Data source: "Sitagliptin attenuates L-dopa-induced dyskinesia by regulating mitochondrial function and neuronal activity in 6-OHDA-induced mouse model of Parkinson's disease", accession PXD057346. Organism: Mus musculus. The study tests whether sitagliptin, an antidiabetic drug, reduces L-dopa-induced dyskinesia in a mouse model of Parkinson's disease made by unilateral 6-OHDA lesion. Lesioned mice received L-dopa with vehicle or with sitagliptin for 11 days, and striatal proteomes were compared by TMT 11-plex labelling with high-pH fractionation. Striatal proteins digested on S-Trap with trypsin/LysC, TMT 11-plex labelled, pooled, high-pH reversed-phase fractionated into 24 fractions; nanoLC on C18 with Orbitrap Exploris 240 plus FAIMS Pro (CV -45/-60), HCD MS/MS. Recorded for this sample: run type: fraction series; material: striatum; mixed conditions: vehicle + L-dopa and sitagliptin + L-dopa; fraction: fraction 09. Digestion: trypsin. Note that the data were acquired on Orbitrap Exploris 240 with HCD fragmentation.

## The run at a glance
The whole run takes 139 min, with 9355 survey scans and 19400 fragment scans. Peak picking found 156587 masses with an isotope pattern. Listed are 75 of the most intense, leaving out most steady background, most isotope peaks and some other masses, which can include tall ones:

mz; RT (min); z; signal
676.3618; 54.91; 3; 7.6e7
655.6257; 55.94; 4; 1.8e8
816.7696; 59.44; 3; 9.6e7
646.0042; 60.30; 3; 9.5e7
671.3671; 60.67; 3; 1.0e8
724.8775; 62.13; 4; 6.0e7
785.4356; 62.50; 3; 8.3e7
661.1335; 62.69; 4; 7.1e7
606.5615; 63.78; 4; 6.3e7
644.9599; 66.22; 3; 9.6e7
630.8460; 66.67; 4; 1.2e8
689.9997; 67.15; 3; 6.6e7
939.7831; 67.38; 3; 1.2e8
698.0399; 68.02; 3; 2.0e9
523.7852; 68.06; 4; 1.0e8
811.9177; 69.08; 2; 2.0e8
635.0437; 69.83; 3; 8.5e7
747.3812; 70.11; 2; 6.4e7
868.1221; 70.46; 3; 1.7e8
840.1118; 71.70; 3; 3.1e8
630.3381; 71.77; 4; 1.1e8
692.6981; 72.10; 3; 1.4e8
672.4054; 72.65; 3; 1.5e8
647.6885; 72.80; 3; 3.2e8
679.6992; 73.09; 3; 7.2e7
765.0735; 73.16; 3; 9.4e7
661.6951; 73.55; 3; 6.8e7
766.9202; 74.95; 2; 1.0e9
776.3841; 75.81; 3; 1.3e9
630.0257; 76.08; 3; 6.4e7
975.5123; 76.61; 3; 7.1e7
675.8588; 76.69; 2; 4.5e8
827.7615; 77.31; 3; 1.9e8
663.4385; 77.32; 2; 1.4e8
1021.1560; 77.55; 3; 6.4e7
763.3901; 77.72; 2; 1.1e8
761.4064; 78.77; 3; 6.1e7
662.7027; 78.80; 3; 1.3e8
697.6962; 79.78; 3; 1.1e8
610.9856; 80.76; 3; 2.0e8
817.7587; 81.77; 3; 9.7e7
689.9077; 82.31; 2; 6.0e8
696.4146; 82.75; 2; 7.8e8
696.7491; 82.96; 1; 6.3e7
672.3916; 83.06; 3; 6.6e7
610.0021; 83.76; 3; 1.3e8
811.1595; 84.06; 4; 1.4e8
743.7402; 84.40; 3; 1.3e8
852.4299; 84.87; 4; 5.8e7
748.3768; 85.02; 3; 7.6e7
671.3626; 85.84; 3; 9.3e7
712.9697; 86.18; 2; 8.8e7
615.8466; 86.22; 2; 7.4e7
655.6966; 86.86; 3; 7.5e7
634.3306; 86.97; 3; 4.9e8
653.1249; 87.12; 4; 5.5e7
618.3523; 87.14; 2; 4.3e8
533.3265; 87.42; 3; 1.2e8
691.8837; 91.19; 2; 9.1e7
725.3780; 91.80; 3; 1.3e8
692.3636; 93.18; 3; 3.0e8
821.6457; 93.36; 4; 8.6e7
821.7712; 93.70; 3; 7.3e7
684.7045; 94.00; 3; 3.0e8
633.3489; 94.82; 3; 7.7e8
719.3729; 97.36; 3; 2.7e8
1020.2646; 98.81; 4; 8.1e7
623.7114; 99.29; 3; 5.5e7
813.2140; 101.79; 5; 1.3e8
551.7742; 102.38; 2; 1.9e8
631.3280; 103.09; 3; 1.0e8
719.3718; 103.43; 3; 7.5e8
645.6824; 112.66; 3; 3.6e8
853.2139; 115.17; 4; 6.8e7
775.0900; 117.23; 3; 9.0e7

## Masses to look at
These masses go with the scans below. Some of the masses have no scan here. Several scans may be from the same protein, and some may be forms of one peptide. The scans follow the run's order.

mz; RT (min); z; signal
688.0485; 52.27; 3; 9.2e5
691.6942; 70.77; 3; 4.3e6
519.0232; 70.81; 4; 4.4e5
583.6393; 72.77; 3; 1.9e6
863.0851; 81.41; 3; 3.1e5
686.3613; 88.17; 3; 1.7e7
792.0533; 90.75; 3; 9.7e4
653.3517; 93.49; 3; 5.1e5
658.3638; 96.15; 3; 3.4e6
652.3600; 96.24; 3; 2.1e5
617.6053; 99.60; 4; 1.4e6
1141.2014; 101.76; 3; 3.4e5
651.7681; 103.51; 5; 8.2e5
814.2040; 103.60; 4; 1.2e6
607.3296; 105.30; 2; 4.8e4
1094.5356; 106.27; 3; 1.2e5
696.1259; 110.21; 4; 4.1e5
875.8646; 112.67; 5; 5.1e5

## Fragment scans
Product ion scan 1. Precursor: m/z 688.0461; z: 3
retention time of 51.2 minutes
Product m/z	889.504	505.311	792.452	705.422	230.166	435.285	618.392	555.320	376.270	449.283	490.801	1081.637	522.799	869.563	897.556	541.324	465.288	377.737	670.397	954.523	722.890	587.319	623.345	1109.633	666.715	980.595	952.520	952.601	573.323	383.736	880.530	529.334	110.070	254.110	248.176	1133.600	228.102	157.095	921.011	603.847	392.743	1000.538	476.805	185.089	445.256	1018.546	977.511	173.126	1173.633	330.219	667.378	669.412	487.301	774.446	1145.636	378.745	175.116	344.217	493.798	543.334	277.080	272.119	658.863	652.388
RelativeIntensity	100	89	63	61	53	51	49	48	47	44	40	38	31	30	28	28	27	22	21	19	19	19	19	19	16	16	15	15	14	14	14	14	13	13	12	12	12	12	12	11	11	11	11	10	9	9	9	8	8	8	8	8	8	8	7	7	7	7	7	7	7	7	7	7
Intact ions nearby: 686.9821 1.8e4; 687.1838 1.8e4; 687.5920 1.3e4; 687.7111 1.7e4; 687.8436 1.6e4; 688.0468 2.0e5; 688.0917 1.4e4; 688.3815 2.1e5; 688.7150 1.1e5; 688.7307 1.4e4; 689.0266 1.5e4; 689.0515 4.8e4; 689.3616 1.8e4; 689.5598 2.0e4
Matched peaks:
y1: 376.270
y2: 505.311
y3: 618.392
y4: 705.422
y5: 792.452
y6: 889.504
y6++: 445.256
y7: 1018.546
b4++: 344.217
b5++: 392.743
b6: 897.556
b6++: 449.283
b7++: 522.799
b8: 1173.633
b8++: 587.319
y2-H2O: 487.301
y5-H2O: 774.446
y7-H2O: 1000.538
b4-H2O: 669.412
b4-NH3: 670.397
b5-H2O++: 383.736
b6-NH3: 880.530
b7-CH4SO: 980.595
b8-CH4SO: 1109.633
a6: 869.563
a8: 1145.636
precursor-CH4SO+++: 666.715
int(SP-CO): 157.095
int(SP): 185.089
int(PSS-H2O): 254.110
int(PSS): 272.119
int(M[Oxidation]E): 277.080
tag ion: 230.166
Sequence: [TMT6plex]-RITSPLM[Oxidation]EPSSIEK[TMT6plex]
Match confidence: fairly high
Other possibilities: none found
Source protein: Proteasome subunit alpha type-5 (Psma5, Q9Z2U1)

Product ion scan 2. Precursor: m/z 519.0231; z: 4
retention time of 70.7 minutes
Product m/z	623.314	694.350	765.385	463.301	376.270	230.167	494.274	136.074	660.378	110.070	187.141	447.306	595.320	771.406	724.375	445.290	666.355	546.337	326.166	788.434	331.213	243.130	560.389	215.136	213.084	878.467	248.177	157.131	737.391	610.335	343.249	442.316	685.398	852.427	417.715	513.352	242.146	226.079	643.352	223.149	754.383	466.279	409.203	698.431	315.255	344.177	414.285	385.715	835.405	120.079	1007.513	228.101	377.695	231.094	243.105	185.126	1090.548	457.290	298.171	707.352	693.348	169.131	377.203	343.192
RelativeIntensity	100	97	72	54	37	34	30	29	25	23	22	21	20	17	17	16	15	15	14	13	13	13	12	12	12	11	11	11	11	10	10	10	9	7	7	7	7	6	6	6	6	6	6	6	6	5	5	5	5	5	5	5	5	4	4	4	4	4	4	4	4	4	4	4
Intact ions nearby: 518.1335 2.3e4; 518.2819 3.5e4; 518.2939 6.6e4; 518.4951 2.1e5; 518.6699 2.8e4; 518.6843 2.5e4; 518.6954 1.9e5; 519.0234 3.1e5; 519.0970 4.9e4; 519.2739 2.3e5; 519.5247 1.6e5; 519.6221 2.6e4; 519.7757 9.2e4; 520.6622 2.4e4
Matched peaks:
y1: 376.270
y2: 463.301
y3: 610.335
y4: 724.375
y5: 852.427
b1: 331.213
b2: 494.274
b3: 623.314
b4: 694.350
b5: 765.385
b6: 878.467
b7: 1007.513
y2-H2O: 445.290
y2-H2O++: 223.149
y3-CH4SO: 546.337
y4-CH4SO: 660.378
y4-NH3: 707.352
y5-CH4SO: 788.434
y5-NH3: 835.405
y5-H2O++: 417.715
b8-H2O: 1090.548
a2: 466.279
a3: 595.320
a4: 666.355
a5: 737.391
int(AL-CO): 157.131
int(AL): 185.126
int(TI-CO): 187.141
int(ET-H2O): 213.084
int(TI): 215.136
int(ET): 231.094
int(IQ): 242.146
int(QN): 243.105
int(LE): 243.130
int(LET-H2O): 326.166
int(TIQ): 343.192
int(LET): 344.177
immonium Y: 136.074
tag ion: 230.167
Sequence: [TMT6plex]-TYEAALETIQNM[Oxidation]SK[TMT6plex]
Match confidence: high
Other possibilities: none found
Source protein: 26S proteasome non-ATPase regulatory subunit 11 (Psmd11, Q8BG32)

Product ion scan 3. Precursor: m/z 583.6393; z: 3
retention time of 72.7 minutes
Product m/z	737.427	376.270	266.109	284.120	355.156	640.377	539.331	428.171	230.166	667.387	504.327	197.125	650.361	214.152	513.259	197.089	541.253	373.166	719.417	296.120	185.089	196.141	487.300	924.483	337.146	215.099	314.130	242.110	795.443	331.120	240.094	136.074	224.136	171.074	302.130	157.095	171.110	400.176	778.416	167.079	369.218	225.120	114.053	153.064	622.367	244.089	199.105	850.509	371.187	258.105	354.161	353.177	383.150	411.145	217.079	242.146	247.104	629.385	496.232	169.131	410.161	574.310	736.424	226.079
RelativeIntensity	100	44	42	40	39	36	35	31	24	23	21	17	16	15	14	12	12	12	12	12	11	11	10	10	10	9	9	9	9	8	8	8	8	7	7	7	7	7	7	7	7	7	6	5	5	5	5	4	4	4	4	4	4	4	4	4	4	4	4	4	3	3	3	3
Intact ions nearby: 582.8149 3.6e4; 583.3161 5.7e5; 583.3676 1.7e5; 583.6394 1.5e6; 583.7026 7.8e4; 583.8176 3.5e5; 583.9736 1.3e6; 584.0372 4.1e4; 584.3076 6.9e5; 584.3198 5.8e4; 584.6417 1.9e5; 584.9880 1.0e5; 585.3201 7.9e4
Matched peaks:
y1: 376.270
y2: 539.331
y3: 640.377
y4: 737.427
y4++: 369.218
y5: 850.509
b1: 114.053
b2: 215.099
b3: 302.130
b4: 373.166
y3-H2O: 622.367
y4-H2O: 719.417
b2-H2O: 197.089
b3-H2O: 284.120
b4-H2O: 355.156
int(PS-CO): 157.095
int(PS-H2O): 167.079
int(VP-CO): 169.131
int(AV): 171.110
int(PS): 185.089
int(VP): 197.125
int(PT): 199.105
int(SE): 217.079
int(EN-H2O): 226.079
int(EN): 244.089
int(PSE-H2O): 296.120
int(PSE): 314.130
int(SEN): 331.120
int(PSEN): 428.171
int(PSENL): 541.253
immonium Y: 136.074
tag ion: 230.166
Sequence: [Acetyl]-ATSAVPSENLPTYK[TMT6plex]
Match confidence: high
Other possibilities: none found
Source protein: Ras-related protein M-Ras (Mras, O08989)

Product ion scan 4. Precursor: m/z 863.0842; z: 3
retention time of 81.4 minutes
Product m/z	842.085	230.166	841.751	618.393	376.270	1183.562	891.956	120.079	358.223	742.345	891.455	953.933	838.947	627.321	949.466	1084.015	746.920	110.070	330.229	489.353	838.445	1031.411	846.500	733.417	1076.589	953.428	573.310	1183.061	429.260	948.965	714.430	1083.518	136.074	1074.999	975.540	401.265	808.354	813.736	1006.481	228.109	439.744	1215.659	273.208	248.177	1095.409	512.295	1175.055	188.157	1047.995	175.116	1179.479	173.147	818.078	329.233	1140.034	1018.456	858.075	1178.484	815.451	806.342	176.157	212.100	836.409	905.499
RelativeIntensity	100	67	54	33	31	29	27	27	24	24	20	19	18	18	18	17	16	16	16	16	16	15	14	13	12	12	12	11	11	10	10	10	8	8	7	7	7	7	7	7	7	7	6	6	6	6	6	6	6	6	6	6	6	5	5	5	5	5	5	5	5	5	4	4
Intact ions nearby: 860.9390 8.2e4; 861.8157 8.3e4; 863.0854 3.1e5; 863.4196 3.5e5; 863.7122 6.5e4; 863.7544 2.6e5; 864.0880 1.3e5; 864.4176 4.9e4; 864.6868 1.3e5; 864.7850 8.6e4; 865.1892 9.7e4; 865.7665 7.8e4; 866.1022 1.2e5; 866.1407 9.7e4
Matched peaks:
y1: 376.270
y2: 489.353
y3: 618.393
y4: 733.417
y5: 846.500
y6: 975.540
y7: 1076.589
y10++: 746.920
y12++: 891.455
y13++: 948.965
y14++: 1006.481
b1: 358.223
b2: 429.260
b5: 806.342
b7: 1095.409
y8-NH3: 1215.659
b3-CH4SO: 512.295
b4-CH4SO: 627.321
b5-CH4SO: 742.345
b7-CH4SO: 1031.411
b8-CH4SO: 1178.484
a1: 330.229
a2: 401.265
precursor-CH4SO+++: 841.751
immonium F: 120.079
tag ion: 230.166
precursor-CH4SO+++ 13C: 842.085
y12++ 13C: 891.956
y13++ 13C: 949.466
b8-CH4SO 13C: 1179.479
Sequence: [TMT6plex]-QAM[Oxidation]DDC[Carbamidomethyl]EFLRTELDELK[TMT6plex]
Match confidence: high
Other possibilities: none found
Source protein: Huntingtin-interacting protein 1 (Hip1, Q8VD75)

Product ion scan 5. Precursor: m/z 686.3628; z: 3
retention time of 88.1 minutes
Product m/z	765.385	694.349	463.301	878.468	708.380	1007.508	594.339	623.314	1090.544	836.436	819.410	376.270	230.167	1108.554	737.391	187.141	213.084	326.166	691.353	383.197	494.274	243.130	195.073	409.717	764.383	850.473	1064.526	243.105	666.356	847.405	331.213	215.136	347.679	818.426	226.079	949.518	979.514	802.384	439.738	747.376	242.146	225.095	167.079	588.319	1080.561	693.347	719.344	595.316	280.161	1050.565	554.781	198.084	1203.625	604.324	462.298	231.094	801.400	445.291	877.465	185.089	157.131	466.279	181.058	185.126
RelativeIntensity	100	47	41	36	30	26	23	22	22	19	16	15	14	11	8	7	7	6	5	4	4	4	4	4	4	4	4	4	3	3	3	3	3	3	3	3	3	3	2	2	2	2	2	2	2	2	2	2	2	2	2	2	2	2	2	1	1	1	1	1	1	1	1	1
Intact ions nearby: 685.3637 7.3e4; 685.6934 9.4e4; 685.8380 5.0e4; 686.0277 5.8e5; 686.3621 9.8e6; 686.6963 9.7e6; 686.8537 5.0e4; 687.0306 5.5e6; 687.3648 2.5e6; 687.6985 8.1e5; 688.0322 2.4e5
Relative to scan 2, this peptide measures about 16.00 Da lighter. Recurring here: that scan's b2, b3, b4, b5, b6, b7, y1 and y2. Moved by the same mass: scan 2's y3 to 594.339, y4 to 708.380, y5 to 836.436.
Matched peaks:
y1: 376.270
y2: 463.301
y3: 594.339
y4: 708.380
y5: 836.436
y6: 949.518
y7: 1050.565
b1: 331.213
b2: 494.274
b3: 623.314
b4: 694.349
b5: 765.385
b6: 878.468
b7: 1007.508
b8: 1108.554
y2-H2O: 445.291
y4-NH3: 691.353
y5-H2O: 818.426
y5-NH3: 819.410
y5-H2O++: 409.717
b5-H2O: 747.376
b8-H2O: 1090.544
b9-H2O: 1203.625
a2: 466.279
a3: 595.316
a4: 666.356
a5: 737.391
a6: 850.473
a7: 979.514
a8: 1080.561
int(AL-CO): 157.131
int(AL): 185.126
int(TI-CO): 187.141
int(ET-H2O): 213.084
int(TI): 215.136
int(ET): 231.094
int(IQ): 242.146
int(QN): 243.105
int(LE): 243.130
tag ion: 230.167
Sequence: [TMT6plex]-TYEAALETIQNMSK[TMT6plex]
Match confidence: high
Other possibilities: none found
Source protein: 26S proteasome non-ATPase regulatory subunit 11 (Psmd11, Q8BG32)

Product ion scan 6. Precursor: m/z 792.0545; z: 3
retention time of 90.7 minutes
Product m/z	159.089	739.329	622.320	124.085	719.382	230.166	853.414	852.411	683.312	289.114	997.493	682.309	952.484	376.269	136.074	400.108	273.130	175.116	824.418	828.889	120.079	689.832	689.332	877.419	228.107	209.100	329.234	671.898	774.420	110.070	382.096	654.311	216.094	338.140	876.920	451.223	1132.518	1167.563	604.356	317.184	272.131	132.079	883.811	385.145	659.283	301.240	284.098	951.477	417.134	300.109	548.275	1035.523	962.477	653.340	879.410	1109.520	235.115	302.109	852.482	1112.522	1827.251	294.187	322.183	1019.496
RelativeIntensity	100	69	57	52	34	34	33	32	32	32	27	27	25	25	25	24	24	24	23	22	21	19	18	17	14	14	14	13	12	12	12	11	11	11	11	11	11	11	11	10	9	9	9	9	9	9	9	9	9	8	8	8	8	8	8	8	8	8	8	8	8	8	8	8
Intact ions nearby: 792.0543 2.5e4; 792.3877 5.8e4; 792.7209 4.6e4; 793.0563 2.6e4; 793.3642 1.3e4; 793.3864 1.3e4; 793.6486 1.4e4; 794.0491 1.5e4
Matched peaks:
y1: 175.116
y5: 622.320
y8: 997.493
y9: 1112.522
b1: 329.234
b3: 604.356
b4: 719.382
b5: 879.410
b9++: 689.332
b12++: 876.920
y2-NH3: 272.131
b7-NH3: 1132.518
a1: 301.240
immonium F: 120.079
immonium Y: 136.074
tag ion: 230.166
b9++ 13C: 689.832
b12++ 13C: 877.419
Sequence: [TMT6plex]-VFQDC[Carbamidomethyl]RNLDFLDLGYNR
Match confidence: high
Other possibilities: none found
Source protein: Leucine-rich repeat transmembrane neuronal protein 4 (Lrrtm4, Q80XG9)

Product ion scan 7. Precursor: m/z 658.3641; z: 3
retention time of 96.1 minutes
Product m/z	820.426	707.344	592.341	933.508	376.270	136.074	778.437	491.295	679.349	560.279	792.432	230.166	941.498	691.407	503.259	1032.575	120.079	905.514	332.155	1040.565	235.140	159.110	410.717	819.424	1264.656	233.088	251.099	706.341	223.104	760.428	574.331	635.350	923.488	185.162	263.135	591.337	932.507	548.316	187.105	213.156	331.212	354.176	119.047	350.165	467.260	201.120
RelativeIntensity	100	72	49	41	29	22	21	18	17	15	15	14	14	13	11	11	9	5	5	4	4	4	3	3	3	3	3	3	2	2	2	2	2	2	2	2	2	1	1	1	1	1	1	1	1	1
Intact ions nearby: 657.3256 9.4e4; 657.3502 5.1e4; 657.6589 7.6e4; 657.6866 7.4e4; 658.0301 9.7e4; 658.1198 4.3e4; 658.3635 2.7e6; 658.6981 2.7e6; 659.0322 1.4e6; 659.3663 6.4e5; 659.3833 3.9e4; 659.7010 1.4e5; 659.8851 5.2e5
Matched peaks:
y1: 376.270
y2: 491.295
y3: 592.341
y4: 691.407
y5: 778.437
y6: 941.498
y7: 1040.565
b1: 331.212
b3: 503.259
b4: 560.279
b5: 707.344
b6: 820.426
b7: 933.508
b8: 1032.575
y3-H2O: 574.331
y5-H2O: 760.428
y6-H2O: 923.488
b10-H2O: 1264.656
a5: 679.349
a6: 792.432
a7: 905.514
int(SV-CO): 159.110
int(IV-CO): 185.162
int(SV): 187.105
int(VT): 201.120
int(IV): 213.156
int(YS-CO): 223.104
int(YS-H2O): 233.088
int(VY-CO): 235.140
int(YS): 251.099
int(VY): 263.135
int(VYS-H2O): 332.155
int(VYS): 350.165
immonium F: 120.079
immonium Y: 136.074
tag ion: 230.166
Sequence: [TMT6plex]-TGDGFLIVYSVTDK[TMT6plex]
Match confidence: high
Other possibilities: none found
Source protein: Ras-related protein M-Ras (Mras, O08989)

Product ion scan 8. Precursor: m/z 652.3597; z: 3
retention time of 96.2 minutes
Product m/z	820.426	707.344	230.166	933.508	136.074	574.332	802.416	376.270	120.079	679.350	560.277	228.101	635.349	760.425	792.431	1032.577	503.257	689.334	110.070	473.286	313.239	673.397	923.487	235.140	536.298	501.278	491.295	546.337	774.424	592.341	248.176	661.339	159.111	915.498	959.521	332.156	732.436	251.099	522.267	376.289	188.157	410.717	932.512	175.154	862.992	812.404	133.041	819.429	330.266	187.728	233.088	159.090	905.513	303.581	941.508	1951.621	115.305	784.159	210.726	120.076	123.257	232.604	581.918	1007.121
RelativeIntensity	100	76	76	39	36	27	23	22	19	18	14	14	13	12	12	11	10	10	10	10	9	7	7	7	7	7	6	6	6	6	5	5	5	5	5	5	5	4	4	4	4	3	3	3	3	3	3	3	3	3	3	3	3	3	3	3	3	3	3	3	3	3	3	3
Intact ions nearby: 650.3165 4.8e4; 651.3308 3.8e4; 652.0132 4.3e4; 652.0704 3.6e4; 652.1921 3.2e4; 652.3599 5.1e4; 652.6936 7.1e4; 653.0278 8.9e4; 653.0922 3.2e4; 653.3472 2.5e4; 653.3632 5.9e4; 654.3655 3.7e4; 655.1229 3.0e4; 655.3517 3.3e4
Matched peaks: -
Sequence: no reliable match

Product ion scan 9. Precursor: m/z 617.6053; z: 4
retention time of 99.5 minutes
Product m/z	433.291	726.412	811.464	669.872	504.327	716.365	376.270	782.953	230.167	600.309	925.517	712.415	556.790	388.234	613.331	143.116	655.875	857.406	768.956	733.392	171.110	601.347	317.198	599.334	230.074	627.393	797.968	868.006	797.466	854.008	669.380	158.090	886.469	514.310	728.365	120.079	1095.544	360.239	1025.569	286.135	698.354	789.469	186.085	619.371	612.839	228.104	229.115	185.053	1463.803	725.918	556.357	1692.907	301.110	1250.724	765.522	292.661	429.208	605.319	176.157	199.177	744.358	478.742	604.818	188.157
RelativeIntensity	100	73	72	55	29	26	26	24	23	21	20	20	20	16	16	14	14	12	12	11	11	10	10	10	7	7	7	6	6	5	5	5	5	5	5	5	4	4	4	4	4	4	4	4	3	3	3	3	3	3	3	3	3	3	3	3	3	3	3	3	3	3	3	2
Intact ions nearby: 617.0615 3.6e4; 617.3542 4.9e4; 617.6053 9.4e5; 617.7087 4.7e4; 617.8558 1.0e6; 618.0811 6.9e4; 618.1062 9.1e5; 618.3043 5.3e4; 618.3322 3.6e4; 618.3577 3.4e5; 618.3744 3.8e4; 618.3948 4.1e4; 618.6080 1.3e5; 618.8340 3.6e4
Matched peaks:
y1: 376.270
y2: 433.291
y3: 504.327
y5: 733.392
b1: 317.198
b2: 388.234
b4: 600.309
b5: 728.365
b6: 857.406
b8++: 556.790
b9++: 613.331
b10++: 669.872
b11++: 726.412
b12++: 782.953
b13++: 811.464
b14++: 868.006
b15++: 925.517
y4-NH3: 601.347
y5-NH3: 716.365
y7-NH3: 886.469
b8-NH3: 1095.544
b9-NH3++: 604.818
a2: 360.239
int(LG-CO): 143.116
int(NA-CO): 158.090
int(LG): 171.110
int(NA): 186.085
int(EV): 229.115
int(DN): 230.074
int(GLD): 286.135
int(DNA): 301.110
tag ion: 230.167
b9-NH3++ 13C: 605.319
Sequence: [TMT6plex]-SAPDQEVRILLLGLDNAGK[TMT6plex]
Match confidence: high
Other possibilities: none found
Source protein: ADP-ribosylation factor-like protein 3 (Arl3, Q9WUL7)

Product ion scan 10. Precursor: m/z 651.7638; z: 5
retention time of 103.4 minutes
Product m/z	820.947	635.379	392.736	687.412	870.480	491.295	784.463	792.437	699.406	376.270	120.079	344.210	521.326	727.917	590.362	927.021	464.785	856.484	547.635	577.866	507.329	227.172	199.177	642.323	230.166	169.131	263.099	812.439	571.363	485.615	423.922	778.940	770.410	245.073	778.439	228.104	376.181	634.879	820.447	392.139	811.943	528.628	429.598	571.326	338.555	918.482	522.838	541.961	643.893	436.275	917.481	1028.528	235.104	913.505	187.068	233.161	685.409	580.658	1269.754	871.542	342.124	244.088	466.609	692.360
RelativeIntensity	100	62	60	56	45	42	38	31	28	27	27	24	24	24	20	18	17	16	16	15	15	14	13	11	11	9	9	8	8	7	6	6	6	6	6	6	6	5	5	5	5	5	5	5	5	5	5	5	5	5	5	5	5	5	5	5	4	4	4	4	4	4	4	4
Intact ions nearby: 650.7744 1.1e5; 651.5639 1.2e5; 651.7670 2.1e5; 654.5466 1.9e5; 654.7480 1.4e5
Matched peaks:
y1: 376.270
y2: 491.295
y3: 590.362
y4: 687.412
y4++: 344.210
y5: 784.463
y5++: 392.736
y6: 913.505
y7: 1028.528
b3: 871.542
b3++: 436.275
b4++: 464.785
b5++: 521.326
b6++: 577.866
b7: 1269.754
b7++: 635.379
b7+++: 423.922
b8++: 699.406
b8+++: 466.609
b9++: 727.917
b9+++: 485.615
b10++: 792.437
b10+++: 528.628
b11++: 820.947
b11+++: 547.635
b12++: 870.480
b12+++: 580.658
b13++: 927.021
b11-H2O++: 811.943
b11-NH3++: 812.439
int(GE): 187.068
int(IL-CO): 199.177
int(IL): 227.172
int(FD-CO): 235.104
int(DQ): 244.088
int(DE): 245.073
int(FD): 263.099
int(DEP): 342.124
int(IFD): 376.181
int(FDE): 392.139
immonium F: 120.079
tag ion: 230.166
Sequence: [TMT6plex]-K[TMT6plex]FHGILDQGEGVLIIFDEPPVDK[TMT6plex] at M+1
Match confidence: high
Other possibilities: none found
Source protein: 26S proteasome non-ATPase regulatory subunit 11 (Psmd11, Q8BG32)

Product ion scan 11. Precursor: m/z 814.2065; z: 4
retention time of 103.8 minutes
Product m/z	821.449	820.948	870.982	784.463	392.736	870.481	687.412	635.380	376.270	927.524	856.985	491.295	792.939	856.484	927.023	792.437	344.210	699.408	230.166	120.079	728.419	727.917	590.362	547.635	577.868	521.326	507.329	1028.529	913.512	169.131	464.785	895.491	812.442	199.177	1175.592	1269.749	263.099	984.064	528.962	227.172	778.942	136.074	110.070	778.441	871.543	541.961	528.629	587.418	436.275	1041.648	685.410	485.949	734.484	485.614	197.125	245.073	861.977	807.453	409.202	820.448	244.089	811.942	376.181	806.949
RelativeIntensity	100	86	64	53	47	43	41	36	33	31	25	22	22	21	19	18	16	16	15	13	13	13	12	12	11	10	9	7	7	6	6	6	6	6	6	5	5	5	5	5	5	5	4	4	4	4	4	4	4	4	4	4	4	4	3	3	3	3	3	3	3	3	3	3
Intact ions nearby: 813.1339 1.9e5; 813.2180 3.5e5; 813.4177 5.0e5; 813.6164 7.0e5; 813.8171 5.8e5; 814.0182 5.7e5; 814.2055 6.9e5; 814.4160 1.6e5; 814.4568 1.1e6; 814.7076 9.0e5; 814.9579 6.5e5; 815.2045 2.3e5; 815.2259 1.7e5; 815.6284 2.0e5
Matched peaks:
y1: 376.270
y2: 491.295
y3: 590.362
y4: 687.412
y4++: 344.210
y5: 784.463
y5++: 392.736
y6: 913.512
y7: 1028.529
y8: 1175.592
y12++: 807.453
b1: 587.418
b2: 734.484
b3: 871.543
b3++: 436.275
b4++: 464.785
b5: 1041.648
b5++: 521.326
b6++: 577.868
b7: 1269.749
b7++: 635.380
b8++: 699.408
b9++: 727.917
b9+++: 485.614
b10++: 792.437
b10+++: 528.629
b11++: 820.948
b11+++: 547.635
b12++: 870.481
b13++: 927.023
y6-H2O: 895.491
b11-H2O++: 811.942
b11-NH3++: 812.442
b12-NH3++: 861.977
int(PV-CO): 169.131
int(PV): 197.125
int(IL-CO): 199.177
int(IL): 227.172
int(DQ): 244.089
int(DE): 245.073
int(FD): 263.099
int(IFD): 376.181
int(PPVD): 409.202
immonium H: 110.070
immonium F: 120.079
tag ion: 230.166
b9+++ 13C: 485.949
b10+++ 13C: 528.962
b9++ 13C: 728.419
b10++ 13C: 792.939
b11++ 13C: 821.449
b12++ 13C: 870.982
b13++ 13C: 927.524
Sequence: [TMT6plex]-K[TMT6plex]FHGILDQGEGVLIIFDEPPVDK[TMT6plex]
Match confidence: high
Other possibilities: none found
Source protein: 26S proteasome non-ATPase regulatory subunit 11 (Psmd11, Q8BG32)

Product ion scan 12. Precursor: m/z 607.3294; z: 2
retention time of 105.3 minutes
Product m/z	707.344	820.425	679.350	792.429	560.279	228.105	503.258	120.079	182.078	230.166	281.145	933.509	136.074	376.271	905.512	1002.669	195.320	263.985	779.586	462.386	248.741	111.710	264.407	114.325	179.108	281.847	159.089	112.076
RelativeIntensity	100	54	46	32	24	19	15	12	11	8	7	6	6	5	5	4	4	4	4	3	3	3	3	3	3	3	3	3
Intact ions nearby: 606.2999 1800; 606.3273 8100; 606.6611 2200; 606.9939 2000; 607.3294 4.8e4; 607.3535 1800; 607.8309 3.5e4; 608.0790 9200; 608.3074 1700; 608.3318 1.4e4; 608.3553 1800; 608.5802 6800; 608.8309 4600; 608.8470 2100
Against scan 7, this peptide measures about 759.43 Da lighter. Recurring here: scan 7's b3, b4, b5, b6 and b7. Moved by the same mass: scan 7's y7 to 281.145 (y2 here).
Matched peaks:
y1: 182.078
y2: 281.145
b3: 503.258
b4: 560.279
b5: 707.344
b6: 820.425
b7: 933.509
a5: 679.350
a6: 792.429
a7: 905.512
immonium F: 120.079
immonium Y: 136.074
tag ion: 230.166
Sequence: [TMT6plex]-TGDGFLIVY
Match confidence: high
Other possibilities: none found
Source protein: Ras-related protein M-Ras (Mras, O08989)

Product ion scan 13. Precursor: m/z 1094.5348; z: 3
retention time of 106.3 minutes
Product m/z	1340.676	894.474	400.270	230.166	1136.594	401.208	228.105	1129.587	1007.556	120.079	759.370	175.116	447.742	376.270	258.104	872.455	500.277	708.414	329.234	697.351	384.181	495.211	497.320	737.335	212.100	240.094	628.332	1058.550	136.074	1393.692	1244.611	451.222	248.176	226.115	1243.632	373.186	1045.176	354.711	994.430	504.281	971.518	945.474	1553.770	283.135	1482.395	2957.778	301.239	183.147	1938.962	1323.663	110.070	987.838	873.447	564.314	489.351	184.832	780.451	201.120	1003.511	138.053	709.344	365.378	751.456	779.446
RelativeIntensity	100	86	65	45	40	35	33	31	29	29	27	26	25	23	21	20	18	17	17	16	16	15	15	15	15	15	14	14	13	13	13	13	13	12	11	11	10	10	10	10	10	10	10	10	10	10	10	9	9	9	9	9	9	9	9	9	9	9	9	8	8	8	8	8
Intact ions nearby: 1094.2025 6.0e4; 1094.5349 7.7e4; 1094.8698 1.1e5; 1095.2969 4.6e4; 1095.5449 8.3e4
Matched peaks: -
Sequence: none found

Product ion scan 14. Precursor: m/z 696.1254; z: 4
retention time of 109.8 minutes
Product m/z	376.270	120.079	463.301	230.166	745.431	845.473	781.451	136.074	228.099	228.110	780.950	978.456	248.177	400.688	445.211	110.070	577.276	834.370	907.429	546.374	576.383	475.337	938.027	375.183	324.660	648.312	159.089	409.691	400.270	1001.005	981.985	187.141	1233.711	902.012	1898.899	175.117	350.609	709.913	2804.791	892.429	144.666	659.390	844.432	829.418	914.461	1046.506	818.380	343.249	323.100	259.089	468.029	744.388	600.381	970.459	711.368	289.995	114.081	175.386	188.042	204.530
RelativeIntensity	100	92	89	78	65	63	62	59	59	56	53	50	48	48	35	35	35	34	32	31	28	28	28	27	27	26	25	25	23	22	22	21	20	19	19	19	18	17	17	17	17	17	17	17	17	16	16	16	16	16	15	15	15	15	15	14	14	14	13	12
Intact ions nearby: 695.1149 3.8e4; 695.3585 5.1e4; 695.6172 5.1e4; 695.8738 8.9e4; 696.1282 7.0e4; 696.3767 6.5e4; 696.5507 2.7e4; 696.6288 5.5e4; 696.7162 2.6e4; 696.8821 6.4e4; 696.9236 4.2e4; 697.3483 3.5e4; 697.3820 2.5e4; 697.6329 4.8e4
Matched peaks:
y1: 376.270
y2: 463.301
y3: 576.383
y9++: 659.390
y10++: 709.913
y11++: 745.431
y12++: 780.950
y13++: 845.473
y14++: 902.012
b3: 577.276
b4: 648.312
b7: 907.429
b8: 978.456
b17++: 981.985
b18++: 1046.506
b6-H2O: 818.380
b8-CH4SO: 914.461
tag ion: 230.166
y12++ 13C: 781.451
Sequence: [TMT6plex]-EM[Oxidation]AATSAAIEAATTRIEEILSK[TMT6plex] at M+1
Match confidence: high
Other possibilities: none found
Source protein: Huntingtin-interacting protein 1 (Hip1, Q8VD75)

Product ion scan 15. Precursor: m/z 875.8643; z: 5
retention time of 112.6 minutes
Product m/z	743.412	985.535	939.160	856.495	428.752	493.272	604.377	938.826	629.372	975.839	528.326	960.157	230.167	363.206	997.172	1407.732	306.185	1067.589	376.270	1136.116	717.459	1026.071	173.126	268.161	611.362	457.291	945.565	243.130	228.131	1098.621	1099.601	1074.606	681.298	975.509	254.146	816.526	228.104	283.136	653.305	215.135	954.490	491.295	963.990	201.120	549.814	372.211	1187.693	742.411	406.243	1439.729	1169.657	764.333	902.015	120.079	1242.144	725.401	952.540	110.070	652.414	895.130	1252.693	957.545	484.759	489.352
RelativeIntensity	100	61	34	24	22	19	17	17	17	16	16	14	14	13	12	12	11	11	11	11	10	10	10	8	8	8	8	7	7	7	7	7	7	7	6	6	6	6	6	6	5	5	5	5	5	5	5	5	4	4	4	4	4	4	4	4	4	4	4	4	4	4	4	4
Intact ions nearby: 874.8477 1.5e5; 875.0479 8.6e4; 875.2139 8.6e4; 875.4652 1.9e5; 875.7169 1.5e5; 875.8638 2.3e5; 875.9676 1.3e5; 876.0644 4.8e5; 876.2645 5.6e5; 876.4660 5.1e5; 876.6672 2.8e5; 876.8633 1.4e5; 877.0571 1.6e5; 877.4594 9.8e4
Matched peaks:
y3: 604.377
y4: 717.459
y5: 816.526
y6: 945.565
y7: 1074.606
y8: 1187.693
y11++: 902.015
y12++: 952.540
y13++: 1026.071
y20++: 1439.729
y20+++: 960.157
b2: 457.291
b3: 528.326
b4: 629.372
b5: 743.412
b6: 856.495
b7: 985.535
b8: 1098.621
b9: 1169.657
y20-CH4SO++: 1407.732
b4-H2O: 611.362
b5-H2O: 725.401
b10-H2O: 1252.693
a7: 957.545
int(TV-CO): 173.126
int(TV): 201.120
int(IE-CO): 215.135
int(NI): 228.131
int(IE): 243.130
int(QPG): 283.136
int(PGQNFH): 681.298
immonium H: 110.070
immonium F: 120.079
tag ion: 230.167
Sequence: [TMT6plex]-LNATNIELATVQPGQNFHM[Oxidation]FTK[TMT6plex]EELEEVIK[TMT6plex]DI
Match confidence: high
Other possibilities: none found
Source protein: Proteasome subunit alpha type-5 (Psma5, Q9Z2U1)

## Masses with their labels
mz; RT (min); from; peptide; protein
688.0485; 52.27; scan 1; [TMT6plex]-RITSPLM[Oxidation]EPSSIEK[TMT6plex]; Psma5
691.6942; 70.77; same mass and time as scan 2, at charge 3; [TMT6plex]-TYEAALETIQNM[Oxidation]SK[TMT6plex]; Psmd11
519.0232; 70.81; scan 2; [TMT6plex]-TYEAALETIQNM[Oxidation]SK[TMT6plex]; Psmd11
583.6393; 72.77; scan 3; [Acetyl]-ATSAVPSENLPTYK[TMT6plex]; Mras
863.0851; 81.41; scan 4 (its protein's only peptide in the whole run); [TMT6plex]-QAM[Oxidation]DDC[Carbamidomethyl]EFLRTELDELK[TMT6plex]; Hip1 (rests on one peptide)
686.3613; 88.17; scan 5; [TMT6plex]-TYEAALETIQNMSK[TMT6plex]; Psmd11
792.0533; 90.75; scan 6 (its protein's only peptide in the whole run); [TMT6plex]-VFQDC[Carbamidomethyl]RNLDFLDLGYNR; Lrrtm4 (rests on one peptide)
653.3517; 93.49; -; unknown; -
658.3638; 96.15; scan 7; [TMT6plex]-TGDGFLIVYSVTDK[TMT6plex]; Mras
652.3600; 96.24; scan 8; unknown; -
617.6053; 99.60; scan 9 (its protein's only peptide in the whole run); [TMT6plex]-SAPDQEVRILLLGLDNAGK[TMT6plex]; Arl3 (rests on one peptide)
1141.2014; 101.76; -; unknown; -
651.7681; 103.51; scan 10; [TMT6plex]-K[TMT6plex]FHGILDQGEGVLIIFDEPPVDK[TMT6plex] at M+1; Psmd11
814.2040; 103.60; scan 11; [TMT6plex]-K[TMT6plex]FHGILDQGEGVLIIFDEPPVDK[TMT6plex]; Psmd11
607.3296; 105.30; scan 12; [TMT6plex]-TGDGFLIVY; Mras
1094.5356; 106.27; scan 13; unknown; -
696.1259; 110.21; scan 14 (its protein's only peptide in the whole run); [TMT6plex]-EM[Oxidation]AATSAAIEAATTRIEEILSK[TMT6plex] at M+1; Hip1 (rests on one peptide)
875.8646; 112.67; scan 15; [TMT6plex]-LNATNIELATVQPGQNFHM[Oxidation]FTK[TMT6plex]EELEEVIK[TMT6plex]DI; Psma5

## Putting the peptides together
- Scans 1 and 15: 2 peptides of Proteasome subunit alpha type-5 (Psma5, Q9Z2U1). These scans cover residues 53-66 and 210-241 of its 241 residues.
- Scans 2, 5, 10 and 11: 2 peptides of 26S proteasome non-ATPase regulatory subunit 11 (Psmd11, Q8BG32). These scans cover residues 373-409 of its 422 residues.
- Scans 3, 7 and 12: 3 peptides of Ras-related protein M-Ras (Mras, O08989). These scans cover residues 2-15 and 84-97 of its 208 residues.
- Scans 4 and 14: 2 peptides of Huntingtin-interacting protein 1 (Hip1, Q8VD75). These scans cover residues 425-441 and 778-799 of its 1029 residues.